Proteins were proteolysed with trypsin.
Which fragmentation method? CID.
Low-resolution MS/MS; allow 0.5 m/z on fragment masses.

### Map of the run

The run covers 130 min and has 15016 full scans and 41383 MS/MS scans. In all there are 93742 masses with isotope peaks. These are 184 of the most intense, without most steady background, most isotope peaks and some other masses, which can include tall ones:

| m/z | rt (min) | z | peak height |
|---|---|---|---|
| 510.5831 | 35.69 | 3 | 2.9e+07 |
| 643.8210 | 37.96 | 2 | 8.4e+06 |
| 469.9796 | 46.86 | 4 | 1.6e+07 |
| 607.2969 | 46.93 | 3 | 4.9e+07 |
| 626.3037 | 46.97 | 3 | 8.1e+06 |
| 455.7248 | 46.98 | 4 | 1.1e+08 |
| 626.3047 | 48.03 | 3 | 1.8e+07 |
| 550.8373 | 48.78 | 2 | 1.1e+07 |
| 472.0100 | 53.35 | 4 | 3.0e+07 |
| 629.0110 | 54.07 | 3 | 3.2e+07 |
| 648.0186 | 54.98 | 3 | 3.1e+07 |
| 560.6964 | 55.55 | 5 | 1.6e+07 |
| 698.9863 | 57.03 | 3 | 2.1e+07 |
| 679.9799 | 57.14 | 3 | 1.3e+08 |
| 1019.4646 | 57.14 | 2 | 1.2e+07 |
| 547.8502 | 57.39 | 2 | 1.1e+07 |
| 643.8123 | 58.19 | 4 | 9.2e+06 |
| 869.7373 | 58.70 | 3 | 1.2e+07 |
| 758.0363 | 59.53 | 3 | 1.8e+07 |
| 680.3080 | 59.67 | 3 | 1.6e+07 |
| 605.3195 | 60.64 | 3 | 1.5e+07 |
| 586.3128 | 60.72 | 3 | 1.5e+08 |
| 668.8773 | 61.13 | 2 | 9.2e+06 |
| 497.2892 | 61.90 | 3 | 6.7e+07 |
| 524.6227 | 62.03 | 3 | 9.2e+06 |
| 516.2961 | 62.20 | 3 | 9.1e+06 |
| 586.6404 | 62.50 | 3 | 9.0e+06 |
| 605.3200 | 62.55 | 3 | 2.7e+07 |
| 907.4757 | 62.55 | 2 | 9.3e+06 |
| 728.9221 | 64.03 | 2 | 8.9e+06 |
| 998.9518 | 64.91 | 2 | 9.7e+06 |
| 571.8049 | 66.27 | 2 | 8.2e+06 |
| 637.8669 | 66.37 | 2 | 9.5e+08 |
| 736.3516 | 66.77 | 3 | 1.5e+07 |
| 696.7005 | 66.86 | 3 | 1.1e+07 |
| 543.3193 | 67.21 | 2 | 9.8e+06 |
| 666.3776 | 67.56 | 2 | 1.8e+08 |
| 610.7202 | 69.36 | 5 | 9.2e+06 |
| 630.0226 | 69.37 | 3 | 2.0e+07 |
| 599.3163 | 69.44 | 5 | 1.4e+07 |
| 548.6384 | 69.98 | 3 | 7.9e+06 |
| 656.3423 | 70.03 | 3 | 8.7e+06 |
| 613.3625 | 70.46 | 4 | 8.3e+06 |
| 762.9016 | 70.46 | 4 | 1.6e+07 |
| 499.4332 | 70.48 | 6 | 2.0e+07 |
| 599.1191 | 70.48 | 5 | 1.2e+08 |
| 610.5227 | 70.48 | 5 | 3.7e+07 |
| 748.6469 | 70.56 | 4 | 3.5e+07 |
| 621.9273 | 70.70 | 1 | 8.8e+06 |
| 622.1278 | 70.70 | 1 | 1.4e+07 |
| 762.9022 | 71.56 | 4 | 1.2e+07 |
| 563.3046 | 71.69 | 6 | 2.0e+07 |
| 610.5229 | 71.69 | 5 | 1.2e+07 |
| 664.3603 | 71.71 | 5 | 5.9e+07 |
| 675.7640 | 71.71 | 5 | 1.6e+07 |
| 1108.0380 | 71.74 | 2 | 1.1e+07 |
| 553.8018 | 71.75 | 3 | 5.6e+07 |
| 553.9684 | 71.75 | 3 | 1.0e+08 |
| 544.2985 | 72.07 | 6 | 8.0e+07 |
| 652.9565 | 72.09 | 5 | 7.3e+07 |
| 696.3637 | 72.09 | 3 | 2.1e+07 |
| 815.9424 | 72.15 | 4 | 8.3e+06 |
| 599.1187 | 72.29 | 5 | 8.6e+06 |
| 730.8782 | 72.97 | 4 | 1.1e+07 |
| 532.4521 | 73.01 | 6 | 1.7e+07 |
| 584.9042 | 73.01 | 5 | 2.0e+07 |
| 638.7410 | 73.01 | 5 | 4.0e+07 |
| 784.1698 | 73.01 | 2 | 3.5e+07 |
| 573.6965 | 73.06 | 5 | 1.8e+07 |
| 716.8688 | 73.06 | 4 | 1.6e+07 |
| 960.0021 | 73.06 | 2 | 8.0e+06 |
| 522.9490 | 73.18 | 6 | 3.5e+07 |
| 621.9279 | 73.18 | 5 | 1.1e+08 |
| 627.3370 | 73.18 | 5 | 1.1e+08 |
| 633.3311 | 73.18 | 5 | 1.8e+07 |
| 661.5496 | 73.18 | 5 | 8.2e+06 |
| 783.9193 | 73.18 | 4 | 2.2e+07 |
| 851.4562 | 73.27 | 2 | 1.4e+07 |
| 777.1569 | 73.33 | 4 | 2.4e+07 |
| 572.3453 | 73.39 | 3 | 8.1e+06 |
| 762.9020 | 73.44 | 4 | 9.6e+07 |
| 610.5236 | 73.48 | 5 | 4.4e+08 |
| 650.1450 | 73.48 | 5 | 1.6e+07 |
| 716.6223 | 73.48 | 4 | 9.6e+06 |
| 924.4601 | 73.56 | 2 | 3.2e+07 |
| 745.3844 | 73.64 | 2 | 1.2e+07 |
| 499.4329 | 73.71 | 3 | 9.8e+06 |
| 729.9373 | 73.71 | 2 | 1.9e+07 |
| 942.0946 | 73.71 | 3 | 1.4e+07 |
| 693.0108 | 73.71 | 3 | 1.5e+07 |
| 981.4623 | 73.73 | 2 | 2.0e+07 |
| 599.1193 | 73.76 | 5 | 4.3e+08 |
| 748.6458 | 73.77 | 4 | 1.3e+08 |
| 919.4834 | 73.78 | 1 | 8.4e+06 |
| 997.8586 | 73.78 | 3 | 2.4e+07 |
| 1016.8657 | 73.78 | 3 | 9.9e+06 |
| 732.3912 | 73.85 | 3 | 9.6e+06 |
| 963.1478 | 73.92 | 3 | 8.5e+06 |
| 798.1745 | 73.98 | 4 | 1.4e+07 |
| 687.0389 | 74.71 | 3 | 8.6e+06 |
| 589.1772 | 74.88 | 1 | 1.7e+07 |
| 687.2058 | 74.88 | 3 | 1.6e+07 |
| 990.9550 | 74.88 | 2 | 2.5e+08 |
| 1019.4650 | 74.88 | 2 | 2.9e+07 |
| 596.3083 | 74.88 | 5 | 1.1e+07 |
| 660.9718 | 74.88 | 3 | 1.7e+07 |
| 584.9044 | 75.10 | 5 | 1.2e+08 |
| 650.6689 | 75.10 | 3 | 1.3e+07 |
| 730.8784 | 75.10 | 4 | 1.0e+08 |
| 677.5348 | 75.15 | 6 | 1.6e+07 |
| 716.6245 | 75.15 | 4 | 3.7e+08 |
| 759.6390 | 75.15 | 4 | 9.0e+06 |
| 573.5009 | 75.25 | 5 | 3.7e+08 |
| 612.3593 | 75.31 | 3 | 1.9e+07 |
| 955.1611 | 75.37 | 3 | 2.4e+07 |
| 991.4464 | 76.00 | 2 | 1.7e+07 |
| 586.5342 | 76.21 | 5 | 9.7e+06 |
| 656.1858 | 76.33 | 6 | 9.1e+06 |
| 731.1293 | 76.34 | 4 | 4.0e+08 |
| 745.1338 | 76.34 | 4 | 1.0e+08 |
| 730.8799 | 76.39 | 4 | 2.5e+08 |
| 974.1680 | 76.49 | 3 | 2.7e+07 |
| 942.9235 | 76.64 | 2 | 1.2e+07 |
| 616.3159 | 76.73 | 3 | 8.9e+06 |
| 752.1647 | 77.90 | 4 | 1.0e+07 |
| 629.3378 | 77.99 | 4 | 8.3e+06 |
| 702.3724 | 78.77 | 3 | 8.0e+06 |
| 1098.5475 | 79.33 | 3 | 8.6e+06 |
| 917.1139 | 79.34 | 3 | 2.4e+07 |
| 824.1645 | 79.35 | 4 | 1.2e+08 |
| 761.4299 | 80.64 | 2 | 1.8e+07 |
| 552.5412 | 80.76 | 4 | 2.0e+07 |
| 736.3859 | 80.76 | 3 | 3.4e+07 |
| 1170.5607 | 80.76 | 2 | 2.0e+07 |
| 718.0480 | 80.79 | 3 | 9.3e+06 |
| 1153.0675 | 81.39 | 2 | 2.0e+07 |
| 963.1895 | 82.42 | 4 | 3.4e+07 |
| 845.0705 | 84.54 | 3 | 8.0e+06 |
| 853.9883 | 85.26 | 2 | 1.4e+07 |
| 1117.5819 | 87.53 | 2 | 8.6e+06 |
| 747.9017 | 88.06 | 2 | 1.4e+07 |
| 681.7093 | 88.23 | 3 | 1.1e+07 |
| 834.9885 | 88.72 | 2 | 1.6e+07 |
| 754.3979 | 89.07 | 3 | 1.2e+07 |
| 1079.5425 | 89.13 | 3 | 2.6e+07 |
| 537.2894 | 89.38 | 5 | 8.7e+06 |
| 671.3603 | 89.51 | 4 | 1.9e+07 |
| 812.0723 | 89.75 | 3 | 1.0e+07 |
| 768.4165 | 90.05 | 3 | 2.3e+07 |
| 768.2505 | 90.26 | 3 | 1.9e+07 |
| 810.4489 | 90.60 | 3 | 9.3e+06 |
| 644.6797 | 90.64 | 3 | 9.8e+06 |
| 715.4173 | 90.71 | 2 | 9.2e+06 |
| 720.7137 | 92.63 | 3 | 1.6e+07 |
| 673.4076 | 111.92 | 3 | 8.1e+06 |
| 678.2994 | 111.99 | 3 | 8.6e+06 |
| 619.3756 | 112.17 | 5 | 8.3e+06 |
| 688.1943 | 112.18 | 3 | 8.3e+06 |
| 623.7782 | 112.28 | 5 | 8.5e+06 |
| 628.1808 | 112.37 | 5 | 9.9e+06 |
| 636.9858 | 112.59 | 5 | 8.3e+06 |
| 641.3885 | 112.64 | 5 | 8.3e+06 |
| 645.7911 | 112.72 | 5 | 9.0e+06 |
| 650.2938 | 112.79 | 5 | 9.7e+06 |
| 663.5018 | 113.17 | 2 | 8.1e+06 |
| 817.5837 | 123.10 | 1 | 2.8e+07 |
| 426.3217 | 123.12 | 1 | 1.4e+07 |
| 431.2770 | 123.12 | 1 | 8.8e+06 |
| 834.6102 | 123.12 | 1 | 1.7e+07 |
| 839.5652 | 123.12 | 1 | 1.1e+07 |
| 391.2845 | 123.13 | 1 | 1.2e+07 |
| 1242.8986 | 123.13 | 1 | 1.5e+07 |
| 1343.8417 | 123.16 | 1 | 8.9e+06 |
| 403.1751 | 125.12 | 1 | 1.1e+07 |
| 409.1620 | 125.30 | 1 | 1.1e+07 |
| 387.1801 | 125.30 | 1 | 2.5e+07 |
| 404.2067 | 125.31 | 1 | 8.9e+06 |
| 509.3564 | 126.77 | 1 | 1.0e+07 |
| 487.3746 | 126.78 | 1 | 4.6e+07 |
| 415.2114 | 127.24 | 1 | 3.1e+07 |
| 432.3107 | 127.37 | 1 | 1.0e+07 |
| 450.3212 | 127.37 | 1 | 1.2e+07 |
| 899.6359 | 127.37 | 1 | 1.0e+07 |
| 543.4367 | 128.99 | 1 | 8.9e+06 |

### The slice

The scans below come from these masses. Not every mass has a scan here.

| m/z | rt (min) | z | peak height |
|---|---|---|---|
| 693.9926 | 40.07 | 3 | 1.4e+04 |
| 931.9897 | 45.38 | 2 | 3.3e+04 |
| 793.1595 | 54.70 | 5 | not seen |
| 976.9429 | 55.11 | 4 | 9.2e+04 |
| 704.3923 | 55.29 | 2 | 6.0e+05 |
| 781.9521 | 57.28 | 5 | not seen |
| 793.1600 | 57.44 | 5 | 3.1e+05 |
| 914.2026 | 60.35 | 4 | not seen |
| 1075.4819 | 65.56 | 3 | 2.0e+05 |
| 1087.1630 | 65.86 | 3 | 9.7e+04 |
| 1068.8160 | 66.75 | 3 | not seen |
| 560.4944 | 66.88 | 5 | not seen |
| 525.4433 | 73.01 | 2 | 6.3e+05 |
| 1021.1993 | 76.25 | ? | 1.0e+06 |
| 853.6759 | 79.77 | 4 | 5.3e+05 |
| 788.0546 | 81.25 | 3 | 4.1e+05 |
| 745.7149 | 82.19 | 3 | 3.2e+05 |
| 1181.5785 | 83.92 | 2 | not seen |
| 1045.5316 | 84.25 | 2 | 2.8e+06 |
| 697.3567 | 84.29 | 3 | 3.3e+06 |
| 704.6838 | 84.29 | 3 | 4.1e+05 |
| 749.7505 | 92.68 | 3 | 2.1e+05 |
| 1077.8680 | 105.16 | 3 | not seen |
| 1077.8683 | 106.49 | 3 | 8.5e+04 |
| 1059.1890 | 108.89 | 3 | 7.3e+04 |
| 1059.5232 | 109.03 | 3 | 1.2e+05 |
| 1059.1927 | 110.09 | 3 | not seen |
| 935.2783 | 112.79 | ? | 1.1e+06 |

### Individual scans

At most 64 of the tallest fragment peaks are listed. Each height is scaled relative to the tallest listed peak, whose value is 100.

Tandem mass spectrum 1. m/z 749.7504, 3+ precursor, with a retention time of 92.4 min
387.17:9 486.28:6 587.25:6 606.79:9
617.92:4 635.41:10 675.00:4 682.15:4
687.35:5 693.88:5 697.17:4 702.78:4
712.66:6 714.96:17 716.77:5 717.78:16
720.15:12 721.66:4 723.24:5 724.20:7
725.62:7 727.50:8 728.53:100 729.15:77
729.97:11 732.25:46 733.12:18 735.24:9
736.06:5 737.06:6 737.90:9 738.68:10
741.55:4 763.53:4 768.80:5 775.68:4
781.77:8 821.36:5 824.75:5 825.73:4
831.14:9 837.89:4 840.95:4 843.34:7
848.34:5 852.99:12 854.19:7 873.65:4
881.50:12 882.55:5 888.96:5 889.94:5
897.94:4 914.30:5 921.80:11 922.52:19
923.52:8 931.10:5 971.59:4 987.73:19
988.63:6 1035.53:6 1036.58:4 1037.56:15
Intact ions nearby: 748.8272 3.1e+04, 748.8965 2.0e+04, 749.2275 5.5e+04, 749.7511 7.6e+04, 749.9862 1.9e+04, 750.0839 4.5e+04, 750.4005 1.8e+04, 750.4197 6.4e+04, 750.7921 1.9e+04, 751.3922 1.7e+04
Ion assignments: no assignments
Candidates: none found

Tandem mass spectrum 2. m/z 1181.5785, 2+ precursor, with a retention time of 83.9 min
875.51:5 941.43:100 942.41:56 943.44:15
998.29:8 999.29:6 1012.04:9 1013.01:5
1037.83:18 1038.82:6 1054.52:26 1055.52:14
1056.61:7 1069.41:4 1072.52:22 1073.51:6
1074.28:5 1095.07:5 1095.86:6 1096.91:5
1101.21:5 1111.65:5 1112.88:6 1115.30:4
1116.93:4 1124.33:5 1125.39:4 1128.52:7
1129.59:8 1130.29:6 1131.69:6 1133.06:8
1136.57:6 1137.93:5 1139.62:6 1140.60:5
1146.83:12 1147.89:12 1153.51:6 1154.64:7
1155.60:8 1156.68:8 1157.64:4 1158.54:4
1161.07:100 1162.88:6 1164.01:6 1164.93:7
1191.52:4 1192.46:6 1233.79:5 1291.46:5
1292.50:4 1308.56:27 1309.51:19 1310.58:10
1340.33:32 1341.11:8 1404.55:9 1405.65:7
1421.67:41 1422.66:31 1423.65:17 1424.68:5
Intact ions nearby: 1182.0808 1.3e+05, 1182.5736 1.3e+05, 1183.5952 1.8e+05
Ion assignments: 941.43 y9; 1054.52 y10 +L; 1153.51 y11 +V; 1308.56 b11; 1421.67 b12 +L; 1136.57 y11-17; 1191.52 b10-18; 942.41 y9 M+1; 1055.52 y10 M+1; 1309.51 b11 M+1; 1422.66 b12 M+1
Candidates:
1. (+57.02)-SLESFLDC(+57.02)SLVLPPTDAPSEK [very low, 30%]

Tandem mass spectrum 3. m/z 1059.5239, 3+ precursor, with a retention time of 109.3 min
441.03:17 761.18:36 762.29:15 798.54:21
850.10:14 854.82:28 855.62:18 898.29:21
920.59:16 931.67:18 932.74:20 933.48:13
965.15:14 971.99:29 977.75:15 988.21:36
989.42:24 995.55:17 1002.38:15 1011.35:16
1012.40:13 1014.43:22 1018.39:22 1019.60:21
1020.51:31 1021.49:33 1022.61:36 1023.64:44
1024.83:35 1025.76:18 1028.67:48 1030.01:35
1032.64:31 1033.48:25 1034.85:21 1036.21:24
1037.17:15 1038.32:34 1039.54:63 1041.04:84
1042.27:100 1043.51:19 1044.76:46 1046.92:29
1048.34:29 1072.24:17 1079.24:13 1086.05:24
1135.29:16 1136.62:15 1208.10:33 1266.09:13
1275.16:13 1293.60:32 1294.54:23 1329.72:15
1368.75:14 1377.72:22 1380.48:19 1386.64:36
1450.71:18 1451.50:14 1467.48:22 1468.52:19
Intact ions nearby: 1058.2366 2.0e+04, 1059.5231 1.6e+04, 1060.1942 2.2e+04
Ion assignments: 761.18 y6; 988.21 y8 +NI; 1135.29 y9 +F; 1293.60 y11 +GT; 1380.48 y12 +S; 1467.48 y13 +S; 1011.35 y18^2+; 977.75 y26^3+; 1041.04 b9; 798.54 b14^2+; 854.82 b15^2+ +I; 1021.49 b19^2+; 1208.10 b22^2+ +FNI; 1329.72 b24^2+ +DQ; 1386.64 b25^2+ +I; 1450.71 b26^2+ +E; 932.74 b17-18^2+; 898.29 b16^2+ or a8; 762.29 y6 M+1; 1294.54 y11 M+1; 1468.52 y13 M+1
Candidates:
1. EDPLKDLN(+0.98)DLAQELISSGTFNIDQIEEK at M+1 [fairly high, 85%]

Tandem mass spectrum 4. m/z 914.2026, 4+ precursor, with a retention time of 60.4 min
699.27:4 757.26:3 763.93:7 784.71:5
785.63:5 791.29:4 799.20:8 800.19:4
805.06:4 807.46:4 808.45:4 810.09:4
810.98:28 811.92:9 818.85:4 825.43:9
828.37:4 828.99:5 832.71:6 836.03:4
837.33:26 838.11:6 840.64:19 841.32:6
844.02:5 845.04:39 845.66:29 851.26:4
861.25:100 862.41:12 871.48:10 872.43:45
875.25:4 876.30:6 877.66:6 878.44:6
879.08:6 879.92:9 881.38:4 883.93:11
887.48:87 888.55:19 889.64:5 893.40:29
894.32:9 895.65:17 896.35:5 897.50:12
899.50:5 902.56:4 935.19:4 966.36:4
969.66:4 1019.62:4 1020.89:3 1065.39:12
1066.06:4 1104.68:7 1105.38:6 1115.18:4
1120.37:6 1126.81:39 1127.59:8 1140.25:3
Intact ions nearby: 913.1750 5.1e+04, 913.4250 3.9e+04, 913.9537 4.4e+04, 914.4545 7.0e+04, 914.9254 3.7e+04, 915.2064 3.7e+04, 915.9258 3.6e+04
Ion assignments: no assignments
Candidates: unknown

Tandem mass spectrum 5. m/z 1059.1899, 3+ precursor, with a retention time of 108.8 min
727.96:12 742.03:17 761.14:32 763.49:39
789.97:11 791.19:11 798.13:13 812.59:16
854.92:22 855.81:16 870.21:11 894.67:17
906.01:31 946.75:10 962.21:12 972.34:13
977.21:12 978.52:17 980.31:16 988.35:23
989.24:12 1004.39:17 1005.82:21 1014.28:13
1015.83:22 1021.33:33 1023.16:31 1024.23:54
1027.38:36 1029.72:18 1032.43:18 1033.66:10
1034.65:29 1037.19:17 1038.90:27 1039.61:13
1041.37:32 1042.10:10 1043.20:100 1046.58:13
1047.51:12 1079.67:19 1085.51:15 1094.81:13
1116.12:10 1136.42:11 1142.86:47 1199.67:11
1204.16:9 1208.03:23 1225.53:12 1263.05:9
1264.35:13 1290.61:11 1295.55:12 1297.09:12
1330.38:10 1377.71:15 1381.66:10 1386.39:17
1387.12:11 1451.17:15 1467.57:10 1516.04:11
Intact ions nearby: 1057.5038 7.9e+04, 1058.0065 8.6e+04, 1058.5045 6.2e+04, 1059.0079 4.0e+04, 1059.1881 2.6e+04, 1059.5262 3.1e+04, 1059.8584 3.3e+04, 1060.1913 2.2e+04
Ion assignments: 761.14 y6; 988.35 y8 +NI; 1467.57 y13; 1297.09 y23^2+; 1041.37 b9; 1225.53 b11 +LA; 742.03 b13^2+ +QE; 854.92 b15^2+ +LI; 1021.33 b19^2+; 1208.03 b22^2+ +FNI; 1386.39 b25^2+ +DQI; 1136.42 b10-18; 989.24 y8 M+1
Candidates:
1. EDPLKDLN(+0.98)DLAQELISSGTFNIDQIEEK [medium, 70%]

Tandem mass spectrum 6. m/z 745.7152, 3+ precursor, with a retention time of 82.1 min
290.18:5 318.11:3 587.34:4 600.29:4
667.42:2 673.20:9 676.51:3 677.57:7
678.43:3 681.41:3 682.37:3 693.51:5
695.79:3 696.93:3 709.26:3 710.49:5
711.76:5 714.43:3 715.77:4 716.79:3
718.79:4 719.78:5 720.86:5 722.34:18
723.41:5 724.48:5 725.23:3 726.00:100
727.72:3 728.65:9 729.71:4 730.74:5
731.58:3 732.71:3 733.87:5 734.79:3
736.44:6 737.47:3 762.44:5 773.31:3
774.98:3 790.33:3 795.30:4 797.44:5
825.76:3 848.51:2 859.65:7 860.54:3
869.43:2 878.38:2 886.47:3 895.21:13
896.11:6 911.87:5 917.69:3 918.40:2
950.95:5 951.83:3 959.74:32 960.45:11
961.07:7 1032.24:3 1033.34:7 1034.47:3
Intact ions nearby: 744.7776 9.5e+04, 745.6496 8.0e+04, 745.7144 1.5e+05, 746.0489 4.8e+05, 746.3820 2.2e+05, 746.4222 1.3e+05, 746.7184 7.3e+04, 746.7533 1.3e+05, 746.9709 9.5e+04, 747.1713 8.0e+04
Ion assignments: 895.21 y15^2+; 959.74 y16^2+ +E; 318.11 b2 +(+57.02)-LF; 722.34 y12-17^2+; 290.18 a2
Candidates:
1. (+57.02)-LFEAEEQDLFKDIQSLPR [very low, 35%]

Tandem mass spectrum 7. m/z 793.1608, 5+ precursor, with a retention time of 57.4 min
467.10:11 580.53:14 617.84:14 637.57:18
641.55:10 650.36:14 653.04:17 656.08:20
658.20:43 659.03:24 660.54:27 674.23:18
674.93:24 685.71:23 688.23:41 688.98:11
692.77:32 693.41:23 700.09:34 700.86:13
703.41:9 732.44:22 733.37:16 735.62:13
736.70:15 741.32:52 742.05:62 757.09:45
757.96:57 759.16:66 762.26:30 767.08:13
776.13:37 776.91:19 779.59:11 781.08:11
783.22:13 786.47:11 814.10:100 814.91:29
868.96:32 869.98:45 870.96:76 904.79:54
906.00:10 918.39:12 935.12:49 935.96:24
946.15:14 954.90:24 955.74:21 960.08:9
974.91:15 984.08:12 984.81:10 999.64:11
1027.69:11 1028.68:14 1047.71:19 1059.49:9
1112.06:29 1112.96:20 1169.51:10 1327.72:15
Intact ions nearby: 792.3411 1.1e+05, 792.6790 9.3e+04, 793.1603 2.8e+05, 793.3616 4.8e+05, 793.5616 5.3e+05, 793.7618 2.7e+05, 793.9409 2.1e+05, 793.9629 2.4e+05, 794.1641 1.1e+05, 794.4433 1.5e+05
Ion assignments: 674.23 y5; 700.09 y12^2+; 814.10 y14^2+ +LD; 935.12 y16^2+ +EL; 1027.69 y18^2+ +GQ; 732.44 b11^2+; 776.13 b12^2+ +S; 868.96 b14^2+ +AD; 904.79 b15^2+ +A; 954.90 b16^2+ +T; 1047.71 b18^2+ +GQ; 1112.06 b19^2+ +E; 779.59 b20^3+ +L; 786.47 y6-17
Candidates:
1. (+57.02)-HEIDSYDDRFQSADATGQELLDGNHEASEEIREK [very low, 20%]
2. H(+57.02)EIDSYDDRFQSADATGQELLDGNHEASEEIREK [very low, 5%]
The fragments leave the site open.

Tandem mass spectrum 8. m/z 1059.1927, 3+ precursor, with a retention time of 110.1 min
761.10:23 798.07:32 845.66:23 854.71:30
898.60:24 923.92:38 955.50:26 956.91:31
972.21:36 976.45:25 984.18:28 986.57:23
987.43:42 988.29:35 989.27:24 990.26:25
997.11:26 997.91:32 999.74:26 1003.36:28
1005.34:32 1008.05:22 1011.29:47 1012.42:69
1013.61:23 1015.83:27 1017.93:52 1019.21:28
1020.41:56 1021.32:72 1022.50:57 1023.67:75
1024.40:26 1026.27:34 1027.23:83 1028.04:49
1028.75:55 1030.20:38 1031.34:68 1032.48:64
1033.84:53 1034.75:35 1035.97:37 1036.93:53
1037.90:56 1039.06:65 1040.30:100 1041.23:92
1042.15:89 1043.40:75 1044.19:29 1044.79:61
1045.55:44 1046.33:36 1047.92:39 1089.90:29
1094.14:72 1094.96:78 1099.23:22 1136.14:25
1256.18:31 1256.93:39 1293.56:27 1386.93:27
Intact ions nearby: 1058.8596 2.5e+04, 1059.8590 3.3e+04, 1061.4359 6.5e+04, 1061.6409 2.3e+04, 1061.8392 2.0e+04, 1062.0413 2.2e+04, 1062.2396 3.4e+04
Ion assignments: 1293.56 y11; 976.45 y17^2+; 798.07 b14^2+; 854.71 b15^2+ +I; 1020.41 b19^2+; 1094.14 b20^2+ +F; 845.66 b15-18^2+
Candidates:
1. EDPLKDLNDLAQELISSGTFNIDQIEEK at M+1 [low, 45%]
2. EDPLKDLNDLAQELISSGTFN(+0.98)IDQIEEK [very low, 10%]

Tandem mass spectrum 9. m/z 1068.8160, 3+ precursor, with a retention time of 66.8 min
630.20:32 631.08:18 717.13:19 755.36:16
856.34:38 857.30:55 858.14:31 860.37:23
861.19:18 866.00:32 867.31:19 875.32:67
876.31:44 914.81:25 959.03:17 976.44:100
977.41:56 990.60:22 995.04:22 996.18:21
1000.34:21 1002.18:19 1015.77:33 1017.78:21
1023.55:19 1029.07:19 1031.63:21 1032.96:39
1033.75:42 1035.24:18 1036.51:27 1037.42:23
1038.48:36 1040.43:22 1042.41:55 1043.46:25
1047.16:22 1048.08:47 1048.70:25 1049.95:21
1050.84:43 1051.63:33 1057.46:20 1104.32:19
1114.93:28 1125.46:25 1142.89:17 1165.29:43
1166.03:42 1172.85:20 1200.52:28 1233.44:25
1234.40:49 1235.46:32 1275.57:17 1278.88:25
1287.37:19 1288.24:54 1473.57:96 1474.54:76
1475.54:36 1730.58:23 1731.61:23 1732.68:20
Ion assignments: 875.32 y8; 976.44 y9 +T; 1104.32 y10 +Q; 1233.44 y11 +E; 1730.58 y16; 630.20 b6; 717.13 b7 +S; 1000.34 b10 +PEG; 1057.46 b11 +G; 1287.37 b13 +DN(+0.98); 1473.57 b15 +SV; 1050.84 b21^2+; 1114.93 b22^2+ +Q; 1165.29 b23^2+ +T; 1040.43 b11-17; 876.31 y8 M+1; 977.41 y9 M+1; 1474.54 b15 M+1; 1731.61 y16 M+1
Candidates:
1. SSVDIQSPEGGDN(+0.98)SVPLSSIEQTPNEESSNV at M+1 [fairly high, 85%]

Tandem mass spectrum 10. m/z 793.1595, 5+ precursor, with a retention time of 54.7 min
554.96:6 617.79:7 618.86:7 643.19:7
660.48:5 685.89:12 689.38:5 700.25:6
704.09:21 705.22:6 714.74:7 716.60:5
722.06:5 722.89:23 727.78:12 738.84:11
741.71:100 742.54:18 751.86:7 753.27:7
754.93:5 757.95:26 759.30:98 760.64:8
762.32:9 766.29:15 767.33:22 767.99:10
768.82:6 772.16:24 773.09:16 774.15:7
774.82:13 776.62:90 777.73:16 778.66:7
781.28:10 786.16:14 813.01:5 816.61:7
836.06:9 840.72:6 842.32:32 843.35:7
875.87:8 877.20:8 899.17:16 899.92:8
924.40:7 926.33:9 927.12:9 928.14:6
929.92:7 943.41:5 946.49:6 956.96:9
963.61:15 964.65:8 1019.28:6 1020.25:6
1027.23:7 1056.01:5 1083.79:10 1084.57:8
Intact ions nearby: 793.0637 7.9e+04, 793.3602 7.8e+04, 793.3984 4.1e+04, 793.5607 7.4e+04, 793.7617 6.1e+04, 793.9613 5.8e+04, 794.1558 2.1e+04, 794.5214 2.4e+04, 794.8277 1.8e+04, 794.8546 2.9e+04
Ion assignments: no assignments
Candidates: unassigned

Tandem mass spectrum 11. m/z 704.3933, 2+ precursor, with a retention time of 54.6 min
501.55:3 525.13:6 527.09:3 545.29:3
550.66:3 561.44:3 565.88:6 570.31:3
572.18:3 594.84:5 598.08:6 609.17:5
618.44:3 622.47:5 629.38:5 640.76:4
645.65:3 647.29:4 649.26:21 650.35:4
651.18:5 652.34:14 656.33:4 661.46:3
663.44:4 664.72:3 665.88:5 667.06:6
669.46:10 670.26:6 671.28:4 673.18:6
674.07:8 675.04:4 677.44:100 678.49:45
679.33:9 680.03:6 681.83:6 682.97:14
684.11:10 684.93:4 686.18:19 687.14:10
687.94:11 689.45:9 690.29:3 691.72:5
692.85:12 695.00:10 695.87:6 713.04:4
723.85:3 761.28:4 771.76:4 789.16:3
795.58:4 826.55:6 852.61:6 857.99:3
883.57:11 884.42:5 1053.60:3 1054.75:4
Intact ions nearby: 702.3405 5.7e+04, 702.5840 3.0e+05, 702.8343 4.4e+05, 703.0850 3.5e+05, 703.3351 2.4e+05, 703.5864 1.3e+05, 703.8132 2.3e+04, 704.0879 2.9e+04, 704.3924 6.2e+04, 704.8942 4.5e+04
Ion assignments: no assignments
Candidates: no reliable match

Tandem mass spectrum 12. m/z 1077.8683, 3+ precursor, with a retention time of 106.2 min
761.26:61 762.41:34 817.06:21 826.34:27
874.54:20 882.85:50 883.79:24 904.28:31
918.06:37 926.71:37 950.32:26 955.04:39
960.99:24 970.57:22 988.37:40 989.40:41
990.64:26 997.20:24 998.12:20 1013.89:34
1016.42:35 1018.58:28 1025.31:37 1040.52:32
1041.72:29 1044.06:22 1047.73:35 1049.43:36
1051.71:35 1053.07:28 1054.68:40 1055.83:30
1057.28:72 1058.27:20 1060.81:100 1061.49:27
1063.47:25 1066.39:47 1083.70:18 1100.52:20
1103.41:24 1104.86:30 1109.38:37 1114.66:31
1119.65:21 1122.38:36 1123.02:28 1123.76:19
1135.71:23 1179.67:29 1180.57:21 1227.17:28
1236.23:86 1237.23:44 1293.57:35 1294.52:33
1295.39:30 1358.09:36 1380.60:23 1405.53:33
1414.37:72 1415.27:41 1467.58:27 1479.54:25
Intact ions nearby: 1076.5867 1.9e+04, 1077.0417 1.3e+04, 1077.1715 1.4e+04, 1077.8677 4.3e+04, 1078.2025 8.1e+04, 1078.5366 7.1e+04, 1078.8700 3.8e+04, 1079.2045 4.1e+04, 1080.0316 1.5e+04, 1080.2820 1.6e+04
Ion assignments: no assignments
Candidates: unassigned

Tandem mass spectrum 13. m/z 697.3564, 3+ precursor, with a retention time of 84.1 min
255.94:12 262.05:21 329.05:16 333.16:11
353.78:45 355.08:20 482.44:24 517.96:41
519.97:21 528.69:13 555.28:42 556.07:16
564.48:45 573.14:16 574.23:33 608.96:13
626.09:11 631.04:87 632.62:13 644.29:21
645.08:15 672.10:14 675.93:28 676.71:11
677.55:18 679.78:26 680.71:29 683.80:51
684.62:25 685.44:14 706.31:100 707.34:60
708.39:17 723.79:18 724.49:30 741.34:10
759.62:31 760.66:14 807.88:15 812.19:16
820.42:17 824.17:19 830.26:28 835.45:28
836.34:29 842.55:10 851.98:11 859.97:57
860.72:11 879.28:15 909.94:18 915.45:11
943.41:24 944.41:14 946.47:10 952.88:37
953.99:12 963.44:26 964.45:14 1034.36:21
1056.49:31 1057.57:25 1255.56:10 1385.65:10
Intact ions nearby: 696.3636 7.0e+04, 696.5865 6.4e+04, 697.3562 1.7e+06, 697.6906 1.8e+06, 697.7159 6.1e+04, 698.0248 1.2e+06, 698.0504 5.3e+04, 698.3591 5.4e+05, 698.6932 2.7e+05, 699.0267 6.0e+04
Ion assignments: 262.05 y2 +SR; 333.16 y3 +A; 706.31 y6 +PYL; 353.78 y6^2+; 835.45 y7 +E; 963.44 y8 +Q; 482.44 y8^2+; 1034.36 y9 +A; 517.96 y9^2+; 574.23 y10^2+ +I; 631.04 y11^2+ +L; 723.79 y12^2+ +W; 759.62 y13^2+ +A; 824.17 y14^2+ +E; 952.88 y17^2+ +SVA; 573.14 b6; 644.29 b7 +A; 830.26 b8 +W; 943.41 b9 +L; 1056.49 b10 +I; 528.69 b10^2+; 564.48 b11^2+ +A; 1255.56 b12 +Q; 741.34 b14^2+ +EP; 879.28 b16^2+ +YL; 946.47 y8-17; 355.08 b4-18; 519.97 b10-18^2+; 683.80 b13-18^2+; 555.28 b11-18^2+ or b6-18; 915.45 b17^2+ or a9; 707.34 y6 M+1; 944.41 b9 M+1; 964.45 y8 M+1; 1057.57 b10 M+1
Candidates:
1. DASVAEAWLIAQEPYLASR [high, 99%]

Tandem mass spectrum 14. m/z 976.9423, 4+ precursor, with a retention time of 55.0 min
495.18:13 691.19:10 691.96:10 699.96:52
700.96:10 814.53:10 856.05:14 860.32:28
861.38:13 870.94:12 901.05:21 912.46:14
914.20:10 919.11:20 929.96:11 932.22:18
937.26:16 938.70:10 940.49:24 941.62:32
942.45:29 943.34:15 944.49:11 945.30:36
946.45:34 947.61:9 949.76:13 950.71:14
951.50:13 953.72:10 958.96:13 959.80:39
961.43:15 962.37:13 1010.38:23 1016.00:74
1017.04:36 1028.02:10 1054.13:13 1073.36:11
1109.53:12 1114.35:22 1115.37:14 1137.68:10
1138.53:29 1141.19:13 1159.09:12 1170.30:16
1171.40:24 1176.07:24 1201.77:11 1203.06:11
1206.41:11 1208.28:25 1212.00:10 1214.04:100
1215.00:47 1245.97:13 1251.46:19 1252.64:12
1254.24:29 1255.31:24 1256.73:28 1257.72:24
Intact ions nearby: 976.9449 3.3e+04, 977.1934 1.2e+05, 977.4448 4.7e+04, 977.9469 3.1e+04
Ion assignments: 961.43 y8; 699.96 y12^2+; 1171.40 y21^2+; 1016.00 y27^3+; 1214.04 y32^3+; 495.18 b4; 860.32 b7 +SYD; 1254.24 b22^2+; 861.38 b7 M+1
Candidates:
1. HEIDSYDDRFQSADATGQELLDGNHEASEEIREK [fairly high, 90%]

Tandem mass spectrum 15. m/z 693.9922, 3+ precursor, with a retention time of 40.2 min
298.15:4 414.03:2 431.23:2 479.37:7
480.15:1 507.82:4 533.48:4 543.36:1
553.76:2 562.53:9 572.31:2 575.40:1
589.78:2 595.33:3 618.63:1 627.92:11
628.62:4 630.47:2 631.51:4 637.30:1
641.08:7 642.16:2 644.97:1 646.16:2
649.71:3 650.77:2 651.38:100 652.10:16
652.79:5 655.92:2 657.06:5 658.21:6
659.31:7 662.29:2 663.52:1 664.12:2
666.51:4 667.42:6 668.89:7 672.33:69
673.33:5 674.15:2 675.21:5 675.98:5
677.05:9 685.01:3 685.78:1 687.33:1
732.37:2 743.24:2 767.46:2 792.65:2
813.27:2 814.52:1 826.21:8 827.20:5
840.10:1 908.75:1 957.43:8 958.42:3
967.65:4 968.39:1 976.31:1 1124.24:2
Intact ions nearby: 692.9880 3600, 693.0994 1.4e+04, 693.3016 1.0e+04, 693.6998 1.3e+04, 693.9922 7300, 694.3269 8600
Ion assignments: no assignments
Candidates: no peptide assigned

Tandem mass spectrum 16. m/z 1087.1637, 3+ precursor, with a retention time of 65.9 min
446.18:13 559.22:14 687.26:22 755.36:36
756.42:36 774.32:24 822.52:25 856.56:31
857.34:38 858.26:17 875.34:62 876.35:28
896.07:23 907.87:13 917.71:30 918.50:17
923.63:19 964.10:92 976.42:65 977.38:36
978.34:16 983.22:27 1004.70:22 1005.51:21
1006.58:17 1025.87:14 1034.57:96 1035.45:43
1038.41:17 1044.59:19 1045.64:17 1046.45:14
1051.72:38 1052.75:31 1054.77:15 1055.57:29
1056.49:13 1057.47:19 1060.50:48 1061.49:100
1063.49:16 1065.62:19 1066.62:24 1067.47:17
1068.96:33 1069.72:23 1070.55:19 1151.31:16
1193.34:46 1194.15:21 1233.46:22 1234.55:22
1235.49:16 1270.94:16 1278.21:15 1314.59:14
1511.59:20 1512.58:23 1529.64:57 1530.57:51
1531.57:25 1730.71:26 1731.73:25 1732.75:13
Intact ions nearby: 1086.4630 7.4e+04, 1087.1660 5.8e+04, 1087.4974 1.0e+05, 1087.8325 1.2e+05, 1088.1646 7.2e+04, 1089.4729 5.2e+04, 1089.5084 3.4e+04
Ion assignments: 875.34 y8; 976.42 y9 +T; 1233.46 y11 +EQ; 1730.71 y16; 446.18 b4; 559.22 b5 +I; 687.26 b6 +Q; 774.32 b7 +S; 1057.47 b10 +PEG; 1529.64 b15; 1193.34 b23^2+; 1511.59 b15-18; 756.42 b15-18^2+ or b7-18; 876.35 y8 M+1; 977.38 y9 M+1; 1530.57 b15 M+1; 1731.73 y16 M+1
Candidates:
1. (+57.02)-SSVDIQSPEGGDNSVPLSSIEQTPNEESSNV [low, 40%]

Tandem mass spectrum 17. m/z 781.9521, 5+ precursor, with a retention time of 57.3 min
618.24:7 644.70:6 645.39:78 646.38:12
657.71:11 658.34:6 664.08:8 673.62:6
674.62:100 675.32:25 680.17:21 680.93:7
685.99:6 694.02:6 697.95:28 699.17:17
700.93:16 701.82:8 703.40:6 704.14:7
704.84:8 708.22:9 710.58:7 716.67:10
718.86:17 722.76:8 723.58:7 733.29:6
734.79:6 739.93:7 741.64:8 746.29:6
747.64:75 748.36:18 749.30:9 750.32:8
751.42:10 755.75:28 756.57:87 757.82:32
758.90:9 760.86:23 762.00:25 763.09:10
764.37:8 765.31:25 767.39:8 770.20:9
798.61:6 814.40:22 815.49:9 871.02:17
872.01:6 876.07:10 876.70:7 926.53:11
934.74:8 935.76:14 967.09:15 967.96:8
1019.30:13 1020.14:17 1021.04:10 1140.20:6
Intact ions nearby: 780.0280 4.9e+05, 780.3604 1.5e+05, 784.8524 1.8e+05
Ion assignments: 674.62 y5; 757.82 y13^2+; 747.64 b12^2+; 876.07 b15^2+ +ADA; 1140.20 b20^2+
Candidates:
1. HEIDSYDDRFQSADATGQELLDGN(+0.98)HEASEEIREK [very low, 35%]

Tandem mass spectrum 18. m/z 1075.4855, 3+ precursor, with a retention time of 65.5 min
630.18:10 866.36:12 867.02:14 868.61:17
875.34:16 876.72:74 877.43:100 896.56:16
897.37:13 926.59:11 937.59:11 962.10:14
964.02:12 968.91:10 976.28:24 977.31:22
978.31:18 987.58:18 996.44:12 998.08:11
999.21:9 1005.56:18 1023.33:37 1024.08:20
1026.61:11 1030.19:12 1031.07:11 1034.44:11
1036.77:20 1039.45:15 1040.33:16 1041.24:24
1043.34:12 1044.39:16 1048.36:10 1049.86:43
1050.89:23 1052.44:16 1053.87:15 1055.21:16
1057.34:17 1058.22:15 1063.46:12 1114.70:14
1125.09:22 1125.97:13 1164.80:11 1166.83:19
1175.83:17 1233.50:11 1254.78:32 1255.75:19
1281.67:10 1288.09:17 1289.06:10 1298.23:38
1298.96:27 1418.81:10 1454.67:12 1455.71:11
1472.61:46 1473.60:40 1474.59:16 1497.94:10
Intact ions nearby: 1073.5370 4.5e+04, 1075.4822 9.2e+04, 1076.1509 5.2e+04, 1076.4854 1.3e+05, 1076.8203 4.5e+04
Ion assignments: 630.18 b6; 1057.34 b11; 1472.61 b15; 1049.86 b21^2+; 1164.80 b23^2+ +QT; 1039.45 b11-18; 876.72 b18-18^2+; 1473.60 b15 M+1
Candidates:
1. SSVDIQSPEGGDNSVPLSSIEQTPNEESSNV, carrying a sodium ion in place of a proton (+21.982 Da) at an undetermined site [low, 40%]

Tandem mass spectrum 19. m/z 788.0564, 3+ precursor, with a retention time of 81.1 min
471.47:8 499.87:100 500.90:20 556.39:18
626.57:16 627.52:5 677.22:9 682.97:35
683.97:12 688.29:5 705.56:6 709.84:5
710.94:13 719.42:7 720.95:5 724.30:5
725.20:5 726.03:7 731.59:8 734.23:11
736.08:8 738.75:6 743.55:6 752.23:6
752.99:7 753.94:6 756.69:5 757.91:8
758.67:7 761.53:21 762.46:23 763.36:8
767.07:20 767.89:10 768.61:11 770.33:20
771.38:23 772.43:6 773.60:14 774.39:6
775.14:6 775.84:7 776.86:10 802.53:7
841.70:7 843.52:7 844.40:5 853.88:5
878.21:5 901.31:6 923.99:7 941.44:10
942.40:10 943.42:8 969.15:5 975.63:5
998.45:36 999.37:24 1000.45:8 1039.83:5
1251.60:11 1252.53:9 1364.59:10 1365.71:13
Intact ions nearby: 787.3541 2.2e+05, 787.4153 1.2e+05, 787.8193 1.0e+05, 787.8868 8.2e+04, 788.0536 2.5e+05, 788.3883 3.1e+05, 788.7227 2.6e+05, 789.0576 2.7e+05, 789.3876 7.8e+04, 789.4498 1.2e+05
Ion assignments: 901.31 y8; 998.45 y9 +P; 499.87 y9^2+; 556.39 y10^2+ +L; 843.52 y15^2+; 677.22 b6; 1251.60 b11; 626.57 b11^2+; 1364.59 b12 +L; 682.97 b12^2+; 731.59 b13^2+ +P; 776.86 y14-18^2+; 999.37 y9 M+1; 1252.53 b11 M+1
Candidates:
1. SLESFLDC(+57.02)SLVLPPTD(+57.02)APSEK [very low, 25%]
2. SLESFLDC(+57.02)SLVLPPTDAPSE(+57.02)K [very low, 10%]
The fragments leave the site open.

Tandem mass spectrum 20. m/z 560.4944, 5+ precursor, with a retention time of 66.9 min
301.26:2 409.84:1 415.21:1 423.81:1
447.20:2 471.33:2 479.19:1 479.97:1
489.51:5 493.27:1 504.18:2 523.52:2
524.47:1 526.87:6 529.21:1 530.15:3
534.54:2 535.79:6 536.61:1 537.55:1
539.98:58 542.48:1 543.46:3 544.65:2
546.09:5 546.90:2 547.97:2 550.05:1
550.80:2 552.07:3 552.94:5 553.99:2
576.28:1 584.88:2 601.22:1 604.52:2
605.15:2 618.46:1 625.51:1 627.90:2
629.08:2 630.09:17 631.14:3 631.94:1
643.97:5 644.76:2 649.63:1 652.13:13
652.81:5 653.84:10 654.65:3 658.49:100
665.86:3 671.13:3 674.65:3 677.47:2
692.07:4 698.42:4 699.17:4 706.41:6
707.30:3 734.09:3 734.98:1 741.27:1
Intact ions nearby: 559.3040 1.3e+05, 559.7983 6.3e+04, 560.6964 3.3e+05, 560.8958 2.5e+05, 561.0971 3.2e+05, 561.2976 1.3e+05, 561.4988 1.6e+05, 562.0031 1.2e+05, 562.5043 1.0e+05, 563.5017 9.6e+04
Ion assignments: no assignments
Candidates: unassigned

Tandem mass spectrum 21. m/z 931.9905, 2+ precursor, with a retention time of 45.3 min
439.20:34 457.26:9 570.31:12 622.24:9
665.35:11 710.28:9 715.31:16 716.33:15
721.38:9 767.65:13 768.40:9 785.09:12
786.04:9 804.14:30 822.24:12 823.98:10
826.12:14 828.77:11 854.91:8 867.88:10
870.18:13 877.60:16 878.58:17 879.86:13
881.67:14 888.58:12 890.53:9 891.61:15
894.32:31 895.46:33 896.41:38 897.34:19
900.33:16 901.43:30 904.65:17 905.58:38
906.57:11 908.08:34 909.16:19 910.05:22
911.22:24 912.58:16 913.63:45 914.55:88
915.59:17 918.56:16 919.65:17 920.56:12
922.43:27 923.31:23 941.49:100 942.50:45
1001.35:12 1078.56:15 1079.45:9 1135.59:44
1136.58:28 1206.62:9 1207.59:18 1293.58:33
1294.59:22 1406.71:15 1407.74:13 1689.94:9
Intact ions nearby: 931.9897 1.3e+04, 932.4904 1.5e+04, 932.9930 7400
Ion assignments: 715.31 y6; 941.49 y8 +PE; 1078.56 y9 +H; 1135.59 y10 +G; 1206.62 y11 +A; 1293.58 y12 +S; 1406.71 y13 +L; 804.14 y15^2+ +SL; 867.88 y16^2+ +Q; 457.26 b4; 570.31 b5 +L; 922.43 b9; 439.20 b4-18; 710.28 b7-18; 1001.35 b10-18; 942.50 y8 M+1; 1079.45 y9 M+1; 1136.58 y10 M+1; 1294.59 y12 M+1; 1407.74 y13 M+1
Candidates:
1. (+57.02)-AQSLLSAGHPEGEQIIR [low, 60%]

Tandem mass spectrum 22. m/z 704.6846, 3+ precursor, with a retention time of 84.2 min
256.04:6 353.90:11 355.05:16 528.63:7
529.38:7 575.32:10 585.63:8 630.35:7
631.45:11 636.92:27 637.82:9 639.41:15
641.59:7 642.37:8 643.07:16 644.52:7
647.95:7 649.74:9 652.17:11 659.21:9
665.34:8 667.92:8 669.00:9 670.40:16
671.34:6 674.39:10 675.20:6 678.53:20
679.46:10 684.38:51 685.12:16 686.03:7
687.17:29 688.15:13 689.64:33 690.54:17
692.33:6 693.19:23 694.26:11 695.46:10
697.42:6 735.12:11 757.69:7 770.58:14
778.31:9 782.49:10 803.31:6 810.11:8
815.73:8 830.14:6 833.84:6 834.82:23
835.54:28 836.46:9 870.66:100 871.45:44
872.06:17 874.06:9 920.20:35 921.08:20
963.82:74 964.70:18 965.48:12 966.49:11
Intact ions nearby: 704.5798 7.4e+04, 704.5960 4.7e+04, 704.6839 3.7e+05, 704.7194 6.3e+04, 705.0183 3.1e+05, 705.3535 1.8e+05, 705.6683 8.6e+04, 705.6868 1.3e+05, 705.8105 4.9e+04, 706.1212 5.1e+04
Ion assignments: no assignments
Candidates: unidentified

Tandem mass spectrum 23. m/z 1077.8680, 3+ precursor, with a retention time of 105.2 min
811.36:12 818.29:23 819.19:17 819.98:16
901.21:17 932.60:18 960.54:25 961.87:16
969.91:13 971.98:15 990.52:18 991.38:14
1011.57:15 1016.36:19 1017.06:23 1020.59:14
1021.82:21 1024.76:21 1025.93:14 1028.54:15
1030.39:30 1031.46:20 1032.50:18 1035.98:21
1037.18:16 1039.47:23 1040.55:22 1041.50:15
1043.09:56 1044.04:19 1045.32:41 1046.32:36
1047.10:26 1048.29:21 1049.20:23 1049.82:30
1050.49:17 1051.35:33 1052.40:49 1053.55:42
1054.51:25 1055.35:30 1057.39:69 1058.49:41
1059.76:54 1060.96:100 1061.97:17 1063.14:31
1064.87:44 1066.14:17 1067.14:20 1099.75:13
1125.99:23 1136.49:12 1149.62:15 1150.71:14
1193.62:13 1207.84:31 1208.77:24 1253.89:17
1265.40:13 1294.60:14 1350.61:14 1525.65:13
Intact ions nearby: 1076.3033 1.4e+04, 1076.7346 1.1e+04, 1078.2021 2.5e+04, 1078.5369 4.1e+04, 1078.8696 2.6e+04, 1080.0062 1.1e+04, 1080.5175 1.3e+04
Ion assignments: 818.29 y6; 1045.32 y8 +NI; 1350.61 y11 +GTF; 811.36 b7; 969.91 b18^2+; 1020.59 b19^2+ +T; 1207.84 b22^2+ +FNI; 1265.40 b23^2+ +D
Candidates:
1. EDPLKDLNDLAQELISSGTFNIDQIEE(+57.02)K [very low, 10%]
2. EDPLKDLNDLAQELISSGTFNIDQIE(+57.02)EK [very low, 10%]
3. EDPLKDLNDLAQELISSGTFNID(+57.02)QIEEK [very low, 10%]
The fragments leave the site open.

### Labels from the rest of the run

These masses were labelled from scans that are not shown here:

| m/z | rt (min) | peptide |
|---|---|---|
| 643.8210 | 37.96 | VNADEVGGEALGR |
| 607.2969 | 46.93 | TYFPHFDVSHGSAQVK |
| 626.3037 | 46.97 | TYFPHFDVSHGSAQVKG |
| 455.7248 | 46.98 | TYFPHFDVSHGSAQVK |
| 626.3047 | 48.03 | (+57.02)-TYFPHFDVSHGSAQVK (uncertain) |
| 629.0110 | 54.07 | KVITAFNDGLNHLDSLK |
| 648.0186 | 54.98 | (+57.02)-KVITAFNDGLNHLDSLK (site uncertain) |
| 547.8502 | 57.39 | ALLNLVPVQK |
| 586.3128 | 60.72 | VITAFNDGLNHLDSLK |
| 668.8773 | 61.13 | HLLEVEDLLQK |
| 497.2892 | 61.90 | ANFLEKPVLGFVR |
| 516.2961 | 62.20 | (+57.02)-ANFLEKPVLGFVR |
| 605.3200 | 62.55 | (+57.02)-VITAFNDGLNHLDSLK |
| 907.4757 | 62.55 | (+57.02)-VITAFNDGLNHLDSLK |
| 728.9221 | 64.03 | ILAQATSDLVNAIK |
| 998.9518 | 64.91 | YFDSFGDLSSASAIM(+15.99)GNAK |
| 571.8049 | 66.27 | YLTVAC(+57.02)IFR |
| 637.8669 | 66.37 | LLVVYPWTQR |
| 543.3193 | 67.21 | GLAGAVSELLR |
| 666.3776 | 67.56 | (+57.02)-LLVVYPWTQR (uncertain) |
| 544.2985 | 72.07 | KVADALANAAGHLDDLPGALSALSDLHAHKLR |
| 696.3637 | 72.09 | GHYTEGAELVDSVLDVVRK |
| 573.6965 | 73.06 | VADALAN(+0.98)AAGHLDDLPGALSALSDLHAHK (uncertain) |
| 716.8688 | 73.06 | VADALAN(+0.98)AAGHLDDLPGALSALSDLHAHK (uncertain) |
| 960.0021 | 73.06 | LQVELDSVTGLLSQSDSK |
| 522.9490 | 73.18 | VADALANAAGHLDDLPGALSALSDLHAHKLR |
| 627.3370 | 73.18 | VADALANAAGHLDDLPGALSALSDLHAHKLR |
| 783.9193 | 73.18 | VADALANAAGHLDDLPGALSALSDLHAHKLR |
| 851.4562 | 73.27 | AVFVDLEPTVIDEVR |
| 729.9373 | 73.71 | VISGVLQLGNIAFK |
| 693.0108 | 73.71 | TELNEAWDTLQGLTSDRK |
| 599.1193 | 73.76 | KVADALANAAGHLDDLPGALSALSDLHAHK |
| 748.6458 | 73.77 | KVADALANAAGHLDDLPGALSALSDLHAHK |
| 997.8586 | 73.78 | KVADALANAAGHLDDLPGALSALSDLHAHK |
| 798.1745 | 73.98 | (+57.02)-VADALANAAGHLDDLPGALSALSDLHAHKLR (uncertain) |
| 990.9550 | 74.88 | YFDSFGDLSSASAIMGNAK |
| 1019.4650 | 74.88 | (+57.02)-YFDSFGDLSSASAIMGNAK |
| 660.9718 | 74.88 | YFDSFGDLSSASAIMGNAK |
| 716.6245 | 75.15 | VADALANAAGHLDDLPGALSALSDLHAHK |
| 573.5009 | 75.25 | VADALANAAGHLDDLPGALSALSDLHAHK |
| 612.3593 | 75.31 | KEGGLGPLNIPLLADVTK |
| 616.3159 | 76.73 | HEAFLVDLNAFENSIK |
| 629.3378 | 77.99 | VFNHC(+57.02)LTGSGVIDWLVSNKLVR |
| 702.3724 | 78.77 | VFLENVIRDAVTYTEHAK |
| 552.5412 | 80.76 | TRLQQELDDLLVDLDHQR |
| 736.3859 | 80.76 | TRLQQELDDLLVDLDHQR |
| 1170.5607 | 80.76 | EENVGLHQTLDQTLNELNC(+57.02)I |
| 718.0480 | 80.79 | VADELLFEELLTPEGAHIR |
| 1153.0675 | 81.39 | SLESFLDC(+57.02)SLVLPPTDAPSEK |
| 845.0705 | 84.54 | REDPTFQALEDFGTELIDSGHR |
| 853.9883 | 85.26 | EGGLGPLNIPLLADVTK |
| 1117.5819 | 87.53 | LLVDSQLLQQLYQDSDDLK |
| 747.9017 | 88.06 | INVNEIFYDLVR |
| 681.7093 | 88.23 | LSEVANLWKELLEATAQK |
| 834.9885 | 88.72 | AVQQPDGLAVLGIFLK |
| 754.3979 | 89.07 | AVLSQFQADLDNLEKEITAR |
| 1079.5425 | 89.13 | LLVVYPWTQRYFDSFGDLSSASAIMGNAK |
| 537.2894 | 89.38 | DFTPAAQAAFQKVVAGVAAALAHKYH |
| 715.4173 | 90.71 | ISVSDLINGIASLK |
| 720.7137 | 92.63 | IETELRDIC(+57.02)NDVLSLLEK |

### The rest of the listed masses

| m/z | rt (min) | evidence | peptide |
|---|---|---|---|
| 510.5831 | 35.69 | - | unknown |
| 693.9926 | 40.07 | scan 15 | unknown |
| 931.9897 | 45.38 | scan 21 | (+57.02)-AQSLLSAGHPEGEQIIR (uncertain) |
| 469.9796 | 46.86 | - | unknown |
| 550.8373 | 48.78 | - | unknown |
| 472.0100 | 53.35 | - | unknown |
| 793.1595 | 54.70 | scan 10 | unknown |
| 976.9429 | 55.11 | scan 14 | HEIDSYDDRFQSADATGQELLDGNHEASEEIREK |
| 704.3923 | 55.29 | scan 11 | unknown |
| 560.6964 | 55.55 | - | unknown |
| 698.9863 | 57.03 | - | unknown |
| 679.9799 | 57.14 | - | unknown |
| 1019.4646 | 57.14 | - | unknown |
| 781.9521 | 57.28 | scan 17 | HEIDSYDDRFQSADATGQELLDGN(+0.98)HEASEEIREK (only a guess) |
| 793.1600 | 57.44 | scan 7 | (+57.02)-HEIDSYDDRFQSADATGQELLDGNHEASEEIREK (only a guess) |
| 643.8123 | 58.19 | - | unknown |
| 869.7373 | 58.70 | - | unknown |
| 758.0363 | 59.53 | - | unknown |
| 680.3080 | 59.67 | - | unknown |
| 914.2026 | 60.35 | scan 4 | unknown |
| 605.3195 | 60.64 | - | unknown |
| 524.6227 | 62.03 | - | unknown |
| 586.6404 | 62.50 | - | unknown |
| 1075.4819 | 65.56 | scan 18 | SSVDIQSPEGGDNSVPLSSIEQTPNEESSNV with a sodium ion in place of a proton (+21.982 Da) (unlocalised) (only a guess) |
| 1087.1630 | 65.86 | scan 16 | (+57.02)-SSVDIQSPEGGDNSVPLSSIEQTPNEESSNV (only a guess) |
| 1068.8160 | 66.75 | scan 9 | SSVDIQSPEGGDN(+0.98)SVPLSSIEQTPNEESSNV at M+1 |
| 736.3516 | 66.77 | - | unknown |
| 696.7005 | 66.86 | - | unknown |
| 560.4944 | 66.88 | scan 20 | unknown |
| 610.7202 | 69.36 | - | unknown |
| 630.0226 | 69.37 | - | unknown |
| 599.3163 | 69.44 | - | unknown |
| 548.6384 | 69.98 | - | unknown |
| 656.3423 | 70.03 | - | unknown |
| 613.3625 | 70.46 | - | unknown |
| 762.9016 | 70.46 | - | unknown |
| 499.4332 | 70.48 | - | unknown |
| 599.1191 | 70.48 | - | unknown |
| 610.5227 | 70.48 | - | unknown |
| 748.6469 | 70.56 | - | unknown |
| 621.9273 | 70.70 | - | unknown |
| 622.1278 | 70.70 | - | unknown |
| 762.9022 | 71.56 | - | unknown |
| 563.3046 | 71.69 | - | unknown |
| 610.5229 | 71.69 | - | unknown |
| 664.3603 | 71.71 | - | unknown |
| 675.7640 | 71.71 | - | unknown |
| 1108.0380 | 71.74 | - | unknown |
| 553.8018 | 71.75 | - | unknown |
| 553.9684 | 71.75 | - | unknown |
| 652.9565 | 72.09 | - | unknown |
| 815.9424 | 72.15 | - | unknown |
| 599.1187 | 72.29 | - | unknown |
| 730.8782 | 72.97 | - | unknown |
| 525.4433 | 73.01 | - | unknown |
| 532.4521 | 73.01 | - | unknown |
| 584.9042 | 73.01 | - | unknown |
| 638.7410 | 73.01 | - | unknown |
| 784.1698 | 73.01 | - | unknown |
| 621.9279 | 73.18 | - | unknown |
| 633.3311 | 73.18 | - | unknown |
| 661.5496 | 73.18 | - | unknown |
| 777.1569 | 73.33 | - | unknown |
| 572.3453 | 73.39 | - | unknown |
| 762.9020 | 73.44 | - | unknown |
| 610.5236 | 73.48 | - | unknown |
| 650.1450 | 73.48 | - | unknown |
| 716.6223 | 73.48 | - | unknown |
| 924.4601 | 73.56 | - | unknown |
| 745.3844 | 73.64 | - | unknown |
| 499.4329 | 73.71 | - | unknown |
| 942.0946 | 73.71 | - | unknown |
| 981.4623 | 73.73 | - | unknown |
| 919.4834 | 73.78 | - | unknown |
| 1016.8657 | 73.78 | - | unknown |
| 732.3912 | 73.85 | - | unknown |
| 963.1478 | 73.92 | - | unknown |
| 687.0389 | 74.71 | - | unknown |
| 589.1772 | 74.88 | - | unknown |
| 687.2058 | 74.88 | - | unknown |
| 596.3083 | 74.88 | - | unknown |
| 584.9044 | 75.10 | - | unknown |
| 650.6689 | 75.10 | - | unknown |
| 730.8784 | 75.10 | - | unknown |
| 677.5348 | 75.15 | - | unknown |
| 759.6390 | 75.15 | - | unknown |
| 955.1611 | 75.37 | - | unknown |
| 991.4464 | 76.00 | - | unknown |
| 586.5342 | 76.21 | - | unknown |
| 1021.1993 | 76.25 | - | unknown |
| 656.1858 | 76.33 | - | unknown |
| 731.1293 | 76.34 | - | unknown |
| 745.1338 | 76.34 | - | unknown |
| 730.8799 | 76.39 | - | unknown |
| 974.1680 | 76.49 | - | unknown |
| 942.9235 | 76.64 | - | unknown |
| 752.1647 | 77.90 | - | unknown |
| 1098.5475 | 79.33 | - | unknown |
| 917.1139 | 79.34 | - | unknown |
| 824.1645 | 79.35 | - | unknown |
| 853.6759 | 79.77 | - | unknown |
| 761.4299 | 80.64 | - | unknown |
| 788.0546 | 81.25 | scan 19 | SLESFLDC(+57.02)SLVLPPTD(+57.02)APSEK (only a guess) |
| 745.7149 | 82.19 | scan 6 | (+57.02)-LFEAEEQDLFKDIQSLPR (only a guess) |
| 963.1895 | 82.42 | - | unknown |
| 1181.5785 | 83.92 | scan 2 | (+57.02)-SLESFLDC(+57.02)SLVLPPTDAPSEK (only a guess) |
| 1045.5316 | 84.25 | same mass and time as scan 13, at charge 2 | DASVAEAWLIAQEPYLASR |
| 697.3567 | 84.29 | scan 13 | DASVAEAWLIAQEPYLASR |
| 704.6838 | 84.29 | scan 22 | unknown |
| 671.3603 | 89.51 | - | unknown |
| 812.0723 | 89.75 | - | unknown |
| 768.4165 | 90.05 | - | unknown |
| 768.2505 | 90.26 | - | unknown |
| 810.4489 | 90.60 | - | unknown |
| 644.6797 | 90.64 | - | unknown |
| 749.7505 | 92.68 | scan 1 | unknown |
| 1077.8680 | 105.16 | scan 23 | EDPLKDLNDLAQELISSGTFNIDQIEE(+57.02)K (only a guess) |
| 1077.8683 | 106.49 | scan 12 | unknown |
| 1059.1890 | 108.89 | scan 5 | EDPLKDLN(+0.98)DLAQELISSGTFNIDQIEEK (uncertain) |
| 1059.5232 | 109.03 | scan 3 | EDPLKDLN(+0.98)DLAQELISSGTFNIDQIEEK at M+1 |
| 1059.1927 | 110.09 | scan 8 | EDPLKDLNDLAQELISSGTFNIDQIEEK at M+1 (only a guess) |
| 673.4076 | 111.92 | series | probably an ethoxylated polymer, in a series 44.026 Da apart in neutral mass |
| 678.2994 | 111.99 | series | probably an ethoxylated polymer, in a series 44.026 Da apart in neutral mass |
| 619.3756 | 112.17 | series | probably an ethoxylated polymer, in a series 44.026 Da apart in neutral mass |
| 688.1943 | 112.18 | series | probably an ethoxylated polymer, in a series 44.026 Da apart in neutral mass |
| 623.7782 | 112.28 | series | probably an ethoxylated polymer, in a series 44.026 Da apart in neutral mass |
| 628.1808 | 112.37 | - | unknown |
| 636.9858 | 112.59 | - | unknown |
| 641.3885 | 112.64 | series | probably an ethoxylated polymer, in a series 44.026 Da apart in neutral mass |
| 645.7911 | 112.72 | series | probably an ethoxylated polymer, in a series 44.026 Da apart in neutral mass |
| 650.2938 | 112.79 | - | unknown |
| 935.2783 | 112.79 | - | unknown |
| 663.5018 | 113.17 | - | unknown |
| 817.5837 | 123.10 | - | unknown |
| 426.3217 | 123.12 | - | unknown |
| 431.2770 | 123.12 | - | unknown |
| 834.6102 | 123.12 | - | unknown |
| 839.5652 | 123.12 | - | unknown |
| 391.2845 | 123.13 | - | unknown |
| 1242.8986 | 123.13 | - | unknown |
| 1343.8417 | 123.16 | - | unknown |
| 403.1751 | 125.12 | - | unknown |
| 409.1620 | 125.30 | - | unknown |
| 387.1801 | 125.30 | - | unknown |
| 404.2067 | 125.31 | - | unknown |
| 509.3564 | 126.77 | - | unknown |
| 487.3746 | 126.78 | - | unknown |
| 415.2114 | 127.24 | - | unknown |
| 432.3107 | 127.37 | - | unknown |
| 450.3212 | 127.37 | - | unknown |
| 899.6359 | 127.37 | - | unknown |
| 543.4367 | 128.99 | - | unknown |